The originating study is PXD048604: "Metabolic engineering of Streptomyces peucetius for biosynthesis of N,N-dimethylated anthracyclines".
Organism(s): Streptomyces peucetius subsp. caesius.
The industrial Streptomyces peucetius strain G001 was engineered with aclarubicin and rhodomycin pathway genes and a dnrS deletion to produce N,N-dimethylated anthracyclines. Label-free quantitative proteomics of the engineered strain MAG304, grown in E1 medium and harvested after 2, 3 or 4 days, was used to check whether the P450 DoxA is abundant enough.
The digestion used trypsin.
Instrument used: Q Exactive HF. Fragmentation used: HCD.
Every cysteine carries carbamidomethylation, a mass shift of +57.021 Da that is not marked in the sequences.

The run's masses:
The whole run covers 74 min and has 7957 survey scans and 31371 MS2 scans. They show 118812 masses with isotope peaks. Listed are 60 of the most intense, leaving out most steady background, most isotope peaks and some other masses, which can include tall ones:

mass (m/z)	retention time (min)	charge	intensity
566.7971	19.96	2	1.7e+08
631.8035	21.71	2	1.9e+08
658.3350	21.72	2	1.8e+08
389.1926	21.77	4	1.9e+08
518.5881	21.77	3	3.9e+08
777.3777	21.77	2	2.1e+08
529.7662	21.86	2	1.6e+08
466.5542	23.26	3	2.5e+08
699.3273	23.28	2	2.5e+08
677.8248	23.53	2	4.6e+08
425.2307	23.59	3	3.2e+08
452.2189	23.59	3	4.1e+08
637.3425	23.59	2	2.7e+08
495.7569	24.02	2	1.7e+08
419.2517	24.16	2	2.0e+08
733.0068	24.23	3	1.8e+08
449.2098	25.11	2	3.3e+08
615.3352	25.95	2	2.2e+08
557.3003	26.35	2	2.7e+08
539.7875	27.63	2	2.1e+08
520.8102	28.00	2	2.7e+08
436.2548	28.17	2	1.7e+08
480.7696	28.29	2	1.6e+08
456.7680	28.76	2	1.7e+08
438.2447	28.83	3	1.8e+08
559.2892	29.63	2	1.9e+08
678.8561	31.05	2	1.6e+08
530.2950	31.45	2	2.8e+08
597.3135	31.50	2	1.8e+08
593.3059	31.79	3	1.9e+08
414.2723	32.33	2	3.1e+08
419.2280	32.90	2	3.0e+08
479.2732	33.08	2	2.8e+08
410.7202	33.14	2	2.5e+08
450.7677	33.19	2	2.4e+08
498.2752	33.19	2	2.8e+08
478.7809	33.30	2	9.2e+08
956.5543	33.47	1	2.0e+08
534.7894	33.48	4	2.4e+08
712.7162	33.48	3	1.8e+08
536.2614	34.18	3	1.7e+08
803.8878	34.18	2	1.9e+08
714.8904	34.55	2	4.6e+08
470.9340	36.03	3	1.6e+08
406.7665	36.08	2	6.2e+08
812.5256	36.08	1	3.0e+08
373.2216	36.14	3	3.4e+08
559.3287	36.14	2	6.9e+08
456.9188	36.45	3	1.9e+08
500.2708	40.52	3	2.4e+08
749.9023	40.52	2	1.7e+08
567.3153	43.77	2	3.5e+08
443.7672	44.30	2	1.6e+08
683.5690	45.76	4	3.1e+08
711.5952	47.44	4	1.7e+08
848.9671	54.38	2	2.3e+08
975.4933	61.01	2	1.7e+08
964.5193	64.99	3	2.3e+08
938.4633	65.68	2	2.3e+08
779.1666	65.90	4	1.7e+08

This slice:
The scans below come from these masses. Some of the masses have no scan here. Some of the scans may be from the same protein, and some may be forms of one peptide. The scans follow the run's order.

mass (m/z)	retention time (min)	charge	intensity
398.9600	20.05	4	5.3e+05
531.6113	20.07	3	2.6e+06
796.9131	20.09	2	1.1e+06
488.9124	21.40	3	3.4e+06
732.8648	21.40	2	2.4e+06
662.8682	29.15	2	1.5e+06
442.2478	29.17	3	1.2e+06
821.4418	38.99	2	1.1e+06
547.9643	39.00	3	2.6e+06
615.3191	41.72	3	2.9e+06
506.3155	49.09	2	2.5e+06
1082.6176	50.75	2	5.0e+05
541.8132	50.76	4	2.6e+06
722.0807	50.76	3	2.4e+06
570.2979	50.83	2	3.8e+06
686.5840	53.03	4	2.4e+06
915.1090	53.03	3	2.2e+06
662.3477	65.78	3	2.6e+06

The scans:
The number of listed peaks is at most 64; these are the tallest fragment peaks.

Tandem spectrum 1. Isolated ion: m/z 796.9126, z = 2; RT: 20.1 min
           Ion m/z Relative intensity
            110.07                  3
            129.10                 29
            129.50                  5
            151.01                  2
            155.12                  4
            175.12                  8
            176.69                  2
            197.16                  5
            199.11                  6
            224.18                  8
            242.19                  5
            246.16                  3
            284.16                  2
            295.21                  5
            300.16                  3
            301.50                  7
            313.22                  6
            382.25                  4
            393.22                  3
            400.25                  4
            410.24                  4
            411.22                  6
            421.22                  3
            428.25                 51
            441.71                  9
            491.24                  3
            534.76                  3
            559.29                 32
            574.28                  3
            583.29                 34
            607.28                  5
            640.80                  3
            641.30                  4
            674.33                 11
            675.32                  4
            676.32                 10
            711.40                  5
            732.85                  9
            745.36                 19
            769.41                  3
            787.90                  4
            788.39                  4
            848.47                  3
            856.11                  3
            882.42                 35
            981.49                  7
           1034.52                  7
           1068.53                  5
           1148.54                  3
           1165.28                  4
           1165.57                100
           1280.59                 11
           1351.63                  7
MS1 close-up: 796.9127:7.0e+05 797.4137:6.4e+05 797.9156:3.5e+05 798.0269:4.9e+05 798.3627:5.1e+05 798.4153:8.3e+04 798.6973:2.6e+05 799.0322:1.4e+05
Ion assignments: 175.12 y1, 246.16 y2, 559.29 y5, 674.33 y6, 745.36 y7, 882.42 y8, 441.71 y8(2+), 981.49 y9, 491.24 y9(2+), 534.76 y10(2+), 1165.57 y11, 583.29 y11(2+), 1280.59 y12, 640.80 y12(2+), 1351.63 y13, 676.32 y13(2+), 242.19 b2, 313.22 b3, 428.25 b4, 711.40 b7, 1034.52 b10, 1148.54 y11-17, 574.28 y11-18(2+), 224.18 b2-18, 295.21 b3-18, 410.24 b4-18, 411.22 b4-17, 400.25 a4, 787.90 parent-18(2+), 788.39 parent-17(2+), 284.16 int(PSV), 300.16 int(LAD), 421.22 int(PSVH), 607.28 int(PSVHAD), 110.07 H immonium, 641.30 y12(2+) iso1
ID: KLADPSVHADQANAR [0.99]
Protein: Peptide chain release factor 1 (prfA, A0ABY6ICG0)

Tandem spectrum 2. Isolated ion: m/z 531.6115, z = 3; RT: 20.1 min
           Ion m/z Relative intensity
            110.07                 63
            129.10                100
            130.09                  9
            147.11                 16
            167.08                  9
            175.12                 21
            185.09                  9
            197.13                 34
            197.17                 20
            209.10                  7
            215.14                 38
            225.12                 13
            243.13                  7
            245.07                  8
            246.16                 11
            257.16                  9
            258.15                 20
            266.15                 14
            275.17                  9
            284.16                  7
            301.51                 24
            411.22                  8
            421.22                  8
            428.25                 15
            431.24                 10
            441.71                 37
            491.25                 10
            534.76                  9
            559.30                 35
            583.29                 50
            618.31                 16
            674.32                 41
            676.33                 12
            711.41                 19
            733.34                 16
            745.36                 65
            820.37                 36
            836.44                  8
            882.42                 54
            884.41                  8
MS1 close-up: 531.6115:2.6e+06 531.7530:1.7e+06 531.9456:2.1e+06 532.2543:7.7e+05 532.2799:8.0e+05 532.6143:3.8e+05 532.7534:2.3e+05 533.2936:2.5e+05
The same neutral mass as scan 1, at another charge and at about the same time. Shared peaks include that scan's y6, y7, y8, y8(2+), y9(2+), y10(2+), y11(2+) and y13(2+).
Ion assignments: 175.12 y1, 246.16 y2, 431.24 y4, 559.30 y5, 674.32 y6, 745.36 y7, 882.42 y8, 441.71 y8(2+), 491.25 y9(2+), 534.76 y10(2+), 583.29 y11(2+), 676.33 y13(2+), 428.25 b4, 711.41 b7, 411.22 b4-17, 167.08 int(PS-18), 185.09 int(PS), 209.10 int(HA), 266.15 int(PSV-18), 284.16 int(PSV), 421.22 int(PSVH), 110.07 H immonium
ID: KLADPSVHADQANAR [0.99]
Protein: Peptide chain release factor 1 (prfA, A0ABY6ICG0)

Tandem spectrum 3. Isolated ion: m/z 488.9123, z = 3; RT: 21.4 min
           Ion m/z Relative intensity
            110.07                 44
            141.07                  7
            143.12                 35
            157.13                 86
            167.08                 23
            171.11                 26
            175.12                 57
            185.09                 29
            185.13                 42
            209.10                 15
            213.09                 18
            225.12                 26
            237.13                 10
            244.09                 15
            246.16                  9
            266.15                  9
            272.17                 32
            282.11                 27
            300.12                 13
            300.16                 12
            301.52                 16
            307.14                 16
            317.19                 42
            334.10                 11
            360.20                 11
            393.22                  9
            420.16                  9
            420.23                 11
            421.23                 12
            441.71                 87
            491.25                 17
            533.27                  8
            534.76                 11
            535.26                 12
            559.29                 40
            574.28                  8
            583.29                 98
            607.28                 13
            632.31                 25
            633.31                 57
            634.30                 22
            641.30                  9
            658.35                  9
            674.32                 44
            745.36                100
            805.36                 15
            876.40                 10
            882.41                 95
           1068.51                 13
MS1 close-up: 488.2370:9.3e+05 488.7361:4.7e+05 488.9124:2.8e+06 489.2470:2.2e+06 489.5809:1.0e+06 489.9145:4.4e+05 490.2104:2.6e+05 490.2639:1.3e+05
Against scan 1, the neutral mass is about 128.10 Da lighter. Shared peaks include scan 1's y5, y6, y7, y8, y8(2+), y9(2+), y10(2+) and y11(2+). Shifted by that mass: that scan's b3 to 185.13 (b2 here), b4 to 300.16 (b3 here).
Ion assignments: 175.12 y1, 246.16 y2, 360.20 y3, 559.29 y5, 674.32 y6, 745.36 y7, 882.41 y8, 441.71 y8(2+), 491.25 y9(2+), 1068.51 y10, 534.76 y10(2+), 583.29 y11(2+), 185.13 b2, 300.16 b3, 574.28 y11-18(2+), 157.13 a2, 167.08 int(PS-18), 185.09 int(PS), 209.10 int(HA), 213.09 int(DP), 237.13 int(VH), 244.09 int(DQ), 282.11 int(DPS-18), 300.12 int(DPS), 607.28 int(PSVHAD), 110.07 H immonium, 535.26 y10(2+) iso1
ID: LADPSVHADQANAR [0.99]
Protein: Peptide chain release factor 1 (prfA, A0ABY6ICG0)

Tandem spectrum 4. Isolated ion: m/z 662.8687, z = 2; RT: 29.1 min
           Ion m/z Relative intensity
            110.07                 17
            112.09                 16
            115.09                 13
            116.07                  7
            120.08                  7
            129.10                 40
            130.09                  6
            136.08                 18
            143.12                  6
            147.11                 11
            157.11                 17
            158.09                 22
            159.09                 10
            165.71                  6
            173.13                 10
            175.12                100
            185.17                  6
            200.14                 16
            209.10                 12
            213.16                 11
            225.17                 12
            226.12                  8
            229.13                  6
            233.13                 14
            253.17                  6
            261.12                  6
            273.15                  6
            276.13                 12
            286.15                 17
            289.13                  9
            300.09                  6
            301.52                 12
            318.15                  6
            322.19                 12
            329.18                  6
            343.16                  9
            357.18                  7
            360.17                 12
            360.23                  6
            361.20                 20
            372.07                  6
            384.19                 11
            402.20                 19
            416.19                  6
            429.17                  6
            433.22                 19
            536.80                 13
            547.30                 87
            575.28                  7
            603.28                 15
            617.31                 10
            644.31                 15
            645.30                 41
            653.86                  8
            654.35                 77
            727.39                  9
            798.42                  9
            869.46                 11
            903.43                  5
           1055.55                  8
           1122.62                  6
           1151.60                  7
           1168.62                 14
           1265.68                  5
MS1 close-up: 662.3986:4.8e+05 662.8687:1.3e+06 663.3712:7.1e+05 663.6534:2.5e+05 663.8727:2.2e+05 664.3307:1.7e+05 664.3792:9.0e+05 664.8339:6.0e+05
Ion assignments: 175.12 y1, 727.39 y8, 798.42 y9, 869.46 y10, 1055.55 y11, 1168.62 y12, 157.11 y1-18, 158.09 y1-17, 229.13 y2-17, 1151.60 y12-17, 253.17 b2-17, 653.86 parent-18(2+), 654.35 parent-17(2+), 226.12 int(AGP), 112.09 R-17 immonium, 159.09 W immonium
ID: RLWAAGPQAGAAR [0.95]

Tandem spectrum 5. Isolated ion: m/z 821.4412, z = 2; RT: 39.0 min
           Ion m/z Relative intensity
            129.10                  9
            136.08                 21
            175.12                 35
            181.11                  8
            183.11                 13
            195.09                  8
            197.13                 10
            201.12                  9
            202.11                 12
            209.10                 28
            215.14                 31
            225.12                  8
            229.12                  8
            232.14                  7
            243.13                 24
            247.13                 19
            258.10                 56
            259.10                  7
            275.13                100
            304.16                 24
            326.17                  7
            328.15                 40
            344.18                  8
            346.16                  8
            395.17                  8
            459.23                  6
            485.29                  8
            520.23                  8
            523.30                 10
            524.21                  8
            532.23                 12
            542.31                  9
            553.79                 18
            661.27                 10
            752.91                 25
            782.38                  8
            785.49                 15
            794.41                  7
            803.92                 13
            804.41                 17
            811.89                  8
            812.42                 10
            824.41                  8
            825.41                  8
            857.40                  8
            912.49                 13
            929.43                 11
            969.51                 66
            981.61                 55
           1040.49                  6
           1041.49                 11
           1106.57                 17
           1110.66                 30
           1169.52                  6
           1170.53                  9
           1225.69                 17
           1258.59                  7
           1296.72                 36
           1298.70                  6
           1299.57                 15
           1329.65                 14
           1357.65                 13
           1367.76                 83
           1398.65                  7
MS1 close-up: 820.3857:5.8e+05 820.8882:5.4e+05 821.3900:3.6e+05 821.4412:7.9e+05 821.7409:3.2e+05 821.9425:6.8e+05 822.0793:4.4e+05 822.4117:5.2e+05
Ion assignments: 175.12 y1, 785.49 y7, 981.61 y9, 1110.66 y10, 1225.69 y11, 1296.72 y12, 1367.76 y13, 752.91 y14(2+), 275.13 b2, 346.16 b3, 532.23 b5, 661.27 b6, 328.15 b3-18, 247.13 a2, 181.11 int(HA-28), 183.11 int(LS-18), 197.13 int(PV), 201.12 int(LS), 209.10 int(HA), 215.14 int(LT), 326.17 int(EPV), 395.17 int(HAAD)
ID: HHAADEPVPLTLSVR [0.99]
Protein: Phenylacetate-CoA oxygenase subunit PaaJ (paaJ, A0ABY6IIL8)
Probable co-eluting peptide: IDDDGRGSLPMTVHGGGALEGGPVR (3+), giving 229.12 b2, 485.29 y5, 912.49 y10, 929.43 b9, 969.51 y11, 1106.57 y12, 1357.65 b13

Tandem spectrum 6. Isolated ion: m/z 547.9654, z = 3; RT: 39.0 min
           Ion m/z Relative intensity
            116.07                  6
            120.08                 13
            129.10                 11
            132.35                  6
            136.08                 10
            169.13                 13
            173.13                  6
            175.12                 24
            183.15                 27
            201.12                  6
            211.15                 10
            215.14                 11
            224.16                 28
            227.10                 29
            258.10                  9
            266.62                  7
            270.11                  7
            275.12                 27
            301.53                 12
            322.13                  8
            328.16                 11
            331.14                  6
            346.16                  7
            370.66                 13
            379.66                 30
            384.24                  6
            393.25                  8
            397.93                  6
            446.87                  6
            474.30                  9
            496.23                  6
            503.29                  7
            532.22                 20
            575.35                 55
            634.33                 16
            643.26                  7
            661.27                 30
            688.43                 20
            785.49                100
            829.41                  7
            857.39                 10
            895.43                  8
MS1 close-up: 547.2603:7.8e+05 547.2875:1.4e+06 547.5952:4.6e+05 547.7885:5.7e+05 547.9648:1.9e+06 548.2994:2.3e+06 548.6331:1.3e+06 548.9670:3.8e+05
Same neutral mass as scan 5, in a different charge state and at about the same time. Shared peaks include that scan's b2, b3, b5, b6, y1 and y7.
Ion assignments: 175.12 y1, 474.30 y4, 575.35 y5, 688.43 y6, 785.49 y7, 393.25 y7(2+), 275.12 b2, 346.16 b3, 532.22 b5, 266.62 b5(2+), 661.27 b6, 331.14 b6(2+), 379.66 b7(2+), 857.39 b8, 384.24 y7-18(2+), 328.16 b3-18, 643.26 b6-18, 322.13 b6-18(2+), 370.66 b7-18(2+), 173.13 int(LS-28), 183.15 int(PL-28), 201.12 int(LS), 211.15 int(PL), 215.14 int(LT), 227.10 int(EP)
ID: HHAADEPVPLTLSVR [0.99]
Protein: Phenylacetate-CoA oxygenase subunit PaaJ (paaJ, A0ABY6IIL8)

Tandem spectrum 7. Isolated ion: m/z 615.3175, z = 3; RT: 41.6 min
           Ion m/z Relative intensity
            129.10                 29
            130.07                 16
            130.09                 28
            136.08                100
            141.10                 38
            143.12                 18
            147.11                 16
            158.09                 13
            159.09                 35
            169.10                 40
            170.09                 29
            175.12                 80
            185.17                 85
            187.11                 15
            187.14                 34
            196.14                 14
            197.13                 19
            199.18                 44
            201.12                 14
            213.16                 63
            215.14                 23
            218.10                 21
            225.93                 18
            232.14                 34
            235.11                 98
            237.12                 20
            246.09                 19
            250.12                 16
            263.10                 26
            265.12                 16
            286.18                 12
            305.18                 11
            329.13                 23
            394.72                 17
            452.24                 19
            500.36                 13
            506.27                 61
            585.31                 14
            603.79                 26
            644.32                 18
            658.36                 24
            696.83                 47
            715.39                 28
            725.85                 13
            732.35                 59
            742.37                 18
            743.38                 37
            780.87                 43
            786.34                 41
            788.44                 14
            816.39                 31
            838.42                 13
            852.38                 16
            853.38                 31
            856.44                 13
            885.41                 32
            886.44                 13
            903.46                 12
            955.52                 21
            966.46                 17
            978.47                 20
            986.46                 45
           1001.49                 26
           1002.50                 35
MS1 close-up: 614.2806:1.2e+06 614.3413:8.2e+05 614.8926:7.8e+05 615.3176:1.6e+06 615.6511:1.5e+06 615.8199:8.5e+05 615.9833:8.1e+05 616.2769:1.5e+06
Ion assignments: 175.12 y1, 788.44 y7, 394.72 y7(2+), 903.46 y8, 452.24 y8(2+), 603.79 y11(2+), 696.83 y12(2+), 732.35 y13(2+), 780.87 y14(2+), 816.39 y15(2+), 213.16 b2, 158.09 y1-17, 886.44 y8-17, 185.17 a2, 159.09 W immonium
ID: VLAPAWSTDDISAEGRR [0.99]
Protein: Phenylacetate-CoA oxygenase subunit PaaJ (paaJ, A0ABY6IIL8)

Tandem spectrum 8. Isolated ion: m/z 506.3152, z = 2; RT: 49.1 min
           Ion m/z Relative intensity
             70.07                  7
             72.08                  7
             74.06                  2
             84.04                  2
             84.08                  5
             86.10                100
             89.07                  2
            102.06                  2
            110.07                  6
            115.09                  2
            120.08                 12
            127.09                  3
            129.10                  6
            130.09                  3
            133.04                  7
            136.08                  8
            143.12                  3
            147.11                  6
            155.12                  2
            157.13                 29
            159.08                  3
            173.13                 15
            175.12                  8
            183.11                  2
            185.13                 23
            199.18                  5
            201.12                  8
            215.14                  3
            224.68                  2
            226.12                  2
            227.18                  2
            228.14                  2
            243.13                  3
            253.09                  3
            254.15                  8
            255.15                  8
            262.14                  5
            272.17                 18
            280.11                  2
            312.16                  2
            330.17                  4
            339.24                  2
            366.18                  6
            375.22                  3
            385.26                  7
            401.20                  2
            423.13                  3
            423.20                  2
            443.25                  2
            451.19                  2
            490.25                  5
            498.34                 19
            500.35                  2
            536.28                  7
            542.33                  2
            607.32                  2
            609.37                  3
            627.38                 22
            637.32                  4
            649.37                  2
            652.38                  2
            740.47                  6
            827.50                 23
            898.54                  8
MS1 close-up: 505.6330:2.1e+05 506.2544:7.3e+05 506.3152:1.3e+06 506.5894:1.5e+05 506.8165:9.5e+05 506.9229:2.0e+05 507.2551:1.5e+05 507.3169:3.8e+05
Ion assignments: 175.12 y1, 272.17 y2, 385.26 y3, 498.34 y4, 827.50 y7, 898.54 y8, 185.13 b2, 255.15 y2-17, 254.15 b3-18, 157.13 a2, 159.08 int(AS), 173.13 int(SL-28), 183.11 int(SL-18), 199.18 int(LI-28), 201.12 int(SL), 215.14 int(LE-28), 227.18 int(LI), 243.13 int(LE), 312.16 int(SLE-18), 330.17 int(SLE), 401.20 int(ASLE), 443.25 int(SLEL), 70.07 P immonium, 84.04 E-18 immonium, 86.10 L/I immonium, 102.06 E immonium
ID: IASLELIPR [0.99]
Probable co-eluting peptide: IDHIGIACFDLDK (3+), giving 147.11 y1, 262.14 y2, 366.18 b3, 375.22 y3, 490.25 y4, 536.28 b5, 637.32 y5, 649.37 b6

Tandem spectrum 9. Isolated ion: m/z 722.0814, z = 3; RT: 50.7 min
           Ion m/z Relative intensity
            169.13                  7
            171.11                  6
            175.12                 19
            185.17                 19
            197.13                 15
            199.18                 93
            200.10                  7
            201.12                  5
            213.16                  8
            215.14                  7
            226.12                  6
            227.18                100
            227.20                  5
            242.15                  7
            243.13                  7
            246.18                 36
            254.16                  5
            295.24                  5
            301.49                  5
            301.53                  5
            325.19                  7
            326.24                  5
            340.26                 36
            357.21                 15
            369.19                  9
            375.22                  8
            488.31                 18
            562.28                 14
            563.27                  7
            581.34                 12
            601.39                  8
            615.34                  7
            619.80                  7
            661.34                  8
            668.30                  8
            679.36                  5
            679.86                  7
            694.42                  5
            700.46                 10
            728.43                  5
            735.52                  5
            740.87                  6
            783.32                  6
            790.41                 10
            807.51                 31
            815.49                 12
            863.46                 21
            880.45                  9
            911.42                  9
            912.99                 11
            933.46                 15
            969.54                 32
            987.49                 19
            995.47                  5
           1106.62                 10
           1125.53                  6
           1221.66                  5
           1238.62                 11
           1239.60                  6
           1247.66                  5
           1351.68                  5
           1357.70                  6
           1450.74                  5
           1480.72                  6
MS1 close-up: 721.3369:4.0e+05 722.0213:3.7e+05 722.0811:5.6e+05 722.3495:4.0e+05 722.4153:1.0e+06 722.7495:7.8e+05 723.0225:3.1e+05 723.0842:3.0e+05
Ion assignments: 246.18 y2, 375.22 y3, 488.31 y4, 601.39 y5, 700.46 y6, 815.49 y7, 1357.70 y12, 679.36 y12(2+), 863.46 y15(2+), 912.99 y16(2+), 969.54 y17(2+), 227.18 b2, 340.26 b3, 807.51 b7, 1106.62 b10, 1221.66 b11, 357.21 y3-18, 199.18 a2, 169.13 int(VP-28), 185.17 int(LV-28), 197.13 int(VP), 213.16 int(LV), 215.14 int(LE-28), 243.13 int(LE), 254.16 int(PR), 326.24 int(LLV), 369.19 int(PRD), 668.30 int(PRDPSD), 679.86 y12(2+) iso1
ID: LLLVPRDPSDDKDVILEVK [0.99]
Protein: Peptide chain release factor 1 (prfA, A0ABY6ICG0)

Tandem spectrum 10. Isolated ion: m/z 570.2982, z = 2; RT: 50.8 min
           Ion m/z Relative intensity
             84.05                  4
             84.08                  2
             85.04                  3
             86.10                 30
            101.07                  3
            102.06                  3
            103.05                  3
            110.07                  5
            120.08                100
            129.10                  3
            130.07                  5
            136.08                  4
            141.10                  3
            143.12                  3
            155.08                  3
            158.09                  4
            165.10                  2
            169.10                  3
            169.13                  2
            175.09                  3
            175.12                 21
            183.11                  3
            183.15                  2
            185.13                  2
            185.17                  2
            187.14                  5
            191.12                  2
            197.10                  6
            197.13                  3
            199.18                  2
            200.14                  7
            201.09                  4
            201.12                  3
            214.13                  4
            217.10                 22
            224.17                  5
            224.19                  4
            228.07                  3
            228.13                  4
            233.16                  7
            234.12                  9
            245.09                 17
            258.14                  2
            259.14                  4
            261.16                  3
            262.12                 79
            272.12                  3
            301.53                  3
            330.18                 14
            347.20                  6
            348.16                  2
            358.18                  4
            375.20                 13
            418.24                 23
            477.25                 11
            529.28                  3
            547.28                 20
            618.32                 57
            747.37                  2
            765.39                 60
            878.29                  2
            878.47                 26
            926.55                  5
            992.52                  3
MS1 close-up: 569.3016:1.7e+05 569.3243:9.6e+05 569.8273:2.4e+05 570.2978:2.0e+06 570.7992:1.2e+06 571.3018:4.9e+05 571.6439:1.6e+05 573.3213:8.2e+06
Ion assignments: 175.12 y1, 347.20 y3, 418.24 y4, 547.28 y5, 618.32 y6, 765.39 y7, 878.47 y8, 992.52 y9, 262.12 b2, 375.20 b3, 158.09 y1-17, 259.14 y2-17, 330.18 y3-17, 529.28 y5-18, 245.09 b2-17, 358.18 b3-17, 234.12 a2, 200.14 int(NL-28), 201.09 int(AE), 228.13 int(NL), 233.16 int(LF-28), 261.16 int(LF), 272.12 int(AEA), 348.16 int(FAE), 84.05 E-18 immonium, 86.10 L/I immonium, 102.06 E immonium, 120.08 F immonium
ID: FNLFAEAATR [0.99]

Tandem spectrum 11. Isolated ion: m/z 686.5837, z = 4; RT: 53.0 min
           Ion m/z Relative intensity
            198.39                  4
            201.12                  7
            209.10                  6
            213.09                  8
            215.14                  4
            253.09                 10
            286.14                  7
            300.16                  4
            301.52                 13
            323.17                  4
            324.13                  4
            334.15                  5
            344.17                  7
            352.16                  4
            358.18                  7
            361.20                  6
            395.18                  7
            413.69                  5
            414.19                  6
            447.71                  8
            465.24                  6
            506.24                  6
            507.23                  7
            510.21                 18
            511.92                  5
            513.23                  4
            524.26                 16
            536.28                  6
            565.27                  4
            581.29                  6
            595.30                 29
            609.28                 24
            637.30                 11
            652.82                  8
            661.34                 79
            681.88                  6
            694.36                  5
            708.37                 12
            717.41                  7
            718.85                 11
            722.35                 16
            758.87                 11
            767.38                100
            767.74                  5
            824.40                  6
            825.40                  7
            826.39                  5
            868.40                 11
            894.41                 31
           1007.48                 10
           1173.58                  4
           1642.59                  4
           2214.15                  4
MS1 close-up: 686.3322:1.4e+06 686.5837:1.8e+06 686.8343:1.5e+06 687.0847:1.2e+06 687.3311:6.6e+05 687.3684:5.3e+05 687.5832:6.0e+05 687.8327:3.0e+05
Ion assignments: 361.20 y2, 524.26 y3, 595.30 y4, 708.37 y5, 661.34 y11(2+), 718.85 y12(2+), 767.38 y13(2+), 511.92 y13(3+), 868.40 y15(2+), 395.18 b3, 510.21 b4, 609.28 b5, 722.35 b6, 894.41 b8, 447.71 b8(2+), 1007.48 b9, 344.17 y2-17, 507.23 y3-17, 652.82 y11-17(2+), 758.87 y13-17(2+), 694.36 a6, 201.12 int(LS), 209.10 int(AH), 213.09 int(DP), 253.09 int(HD), 286.14 int(LGD), 324.13 int(AHD), 465.24 int(HDVL)
ID: WAHDVLGDLSDPDSRGGQQLAYWR isolated at M+1 [0.99]

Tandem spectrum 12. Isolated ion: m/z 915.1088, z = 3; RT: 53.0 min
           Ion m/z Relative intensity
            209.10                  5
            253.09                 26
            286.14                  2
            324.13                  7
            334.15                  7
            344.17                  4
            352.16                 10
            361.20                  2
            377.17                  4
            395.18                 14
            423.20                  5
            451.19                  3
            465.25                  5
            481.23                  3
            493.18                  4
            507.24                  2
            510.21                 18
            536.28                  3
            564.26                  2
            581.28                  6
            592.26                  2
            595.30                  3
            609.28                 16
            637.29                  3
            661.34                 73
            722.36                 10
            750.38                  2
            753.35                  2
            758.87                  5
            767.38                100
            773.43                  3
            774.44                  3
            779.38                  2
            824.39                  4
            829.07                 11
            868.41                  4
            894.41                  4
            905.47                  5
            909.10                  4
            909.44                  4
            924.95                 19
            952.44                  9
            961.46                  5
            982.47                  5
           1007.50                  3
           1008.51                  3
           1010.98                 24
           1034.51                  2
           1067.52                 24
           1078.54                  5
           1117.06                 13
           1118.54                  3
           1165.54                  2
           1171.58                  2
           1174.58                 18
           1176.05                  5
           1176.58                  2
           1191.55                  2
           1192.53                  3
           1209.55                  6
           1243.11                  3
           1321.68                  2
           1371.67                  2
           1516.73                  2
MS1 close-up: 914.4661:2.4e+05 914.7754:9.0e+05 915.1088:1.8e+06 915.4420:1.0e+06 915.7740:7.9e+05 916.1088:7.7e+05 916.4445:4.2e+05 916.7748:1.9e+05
Ion assignments: 361.20 y2, 595.30 y4, 1078.54 y9, 1321.68 y11, 661.34 y11(2+), 767.38 y13(2+), 868.41 y15(2+), 924.95 y16(2+), 982.47 y17(2+), 1010.98 y18(2+), 1067.52 y19(2+), 1117.06 y20(2+), 1174.58 y21(2+), 1243.11 y22(2+), 829.07 y22(3+), 395.18 b3, 510.21 b4, 609.28 b5, 722.36 b6, 779.38 b7, 894.41 b8, 1007.50 b9, 1209.55 b11, 344.17 y2-17, 507.24 y3-17, 1516.73 y13-17, 758.87 y13-17(2+), 377.17 b3-18, 581.28 a5, 909.10 parent-17(3+), 209.10 int(AH), 253.09 int(HD), 286.14 int(LGD), 324.13 int(AHD), 352.16 int(HDV), 423.20 int(AHDV), 465.25 int(HDVL), 1008.51 b9 iso1
ID: WAHDVLGDLSDPDSRGGQQLAYWR isolated at M+1 [0.99]

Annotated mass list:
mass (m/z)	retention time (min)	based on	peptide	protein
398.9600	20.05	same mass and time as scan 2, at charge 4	KLADPSVHADQANAR	prfA
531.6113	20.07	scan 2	KLADPSVHADQANAR	prfA
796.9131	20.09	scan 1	KLADPSVHADQANAR	prfA
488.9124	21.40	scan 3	LADPSVHADQANAR	prfA
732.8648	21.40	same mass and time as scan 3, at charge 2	LADPSVHADQANAR	prfA
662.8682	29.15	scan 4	RLWAAGPQAGAAR	-
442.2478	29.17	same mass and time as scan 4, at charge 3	RLWAAGPQAGAAR	-
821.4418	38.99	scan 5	HHAADEPVPLTLSVR	paaJ
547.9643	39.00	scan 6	HHAADEPVPLTLSVR	paaJ
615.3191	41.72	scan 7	VLAPAWSTDDISAEGRR	paaJ
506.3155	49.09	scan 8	IASLELIPR	-
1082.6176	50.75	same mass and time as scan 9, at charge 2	LLLVPRDPSDDKDVILEVK	prfA
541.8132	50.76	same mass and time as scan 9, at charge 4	LLLVPRDPSDDKDVILEVK	prfA
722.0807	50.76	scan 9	LLLVPRDPSDDKDVILEVK	prfA
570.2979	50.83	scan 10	FNLFAEAATR	-
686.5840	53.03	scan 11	WAHDVLGDLSDPDSRGGQQLAYWR isolated at M+1	-
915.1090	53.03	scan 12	WAHDVLGDLSDPDSRGGQQLAYWR isolated at M+1	-
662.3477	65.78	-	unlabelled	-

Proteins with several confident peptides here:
- Scans 1, 2, 3 and 9: 3 peptides of Peptide chain release factor 1 (prfA, A0ABY6ICG0). These scans cover residues 18-32 and 91-109 of its 359 residues.
- Scans 5, 6 and 7: 2 peptides of Phenylacetate-CoA oxygenase subunit PaaJ (paaJ, A0ABY6IIL8). These scans cover residues 77-93 and 105-119 of its 158 residues.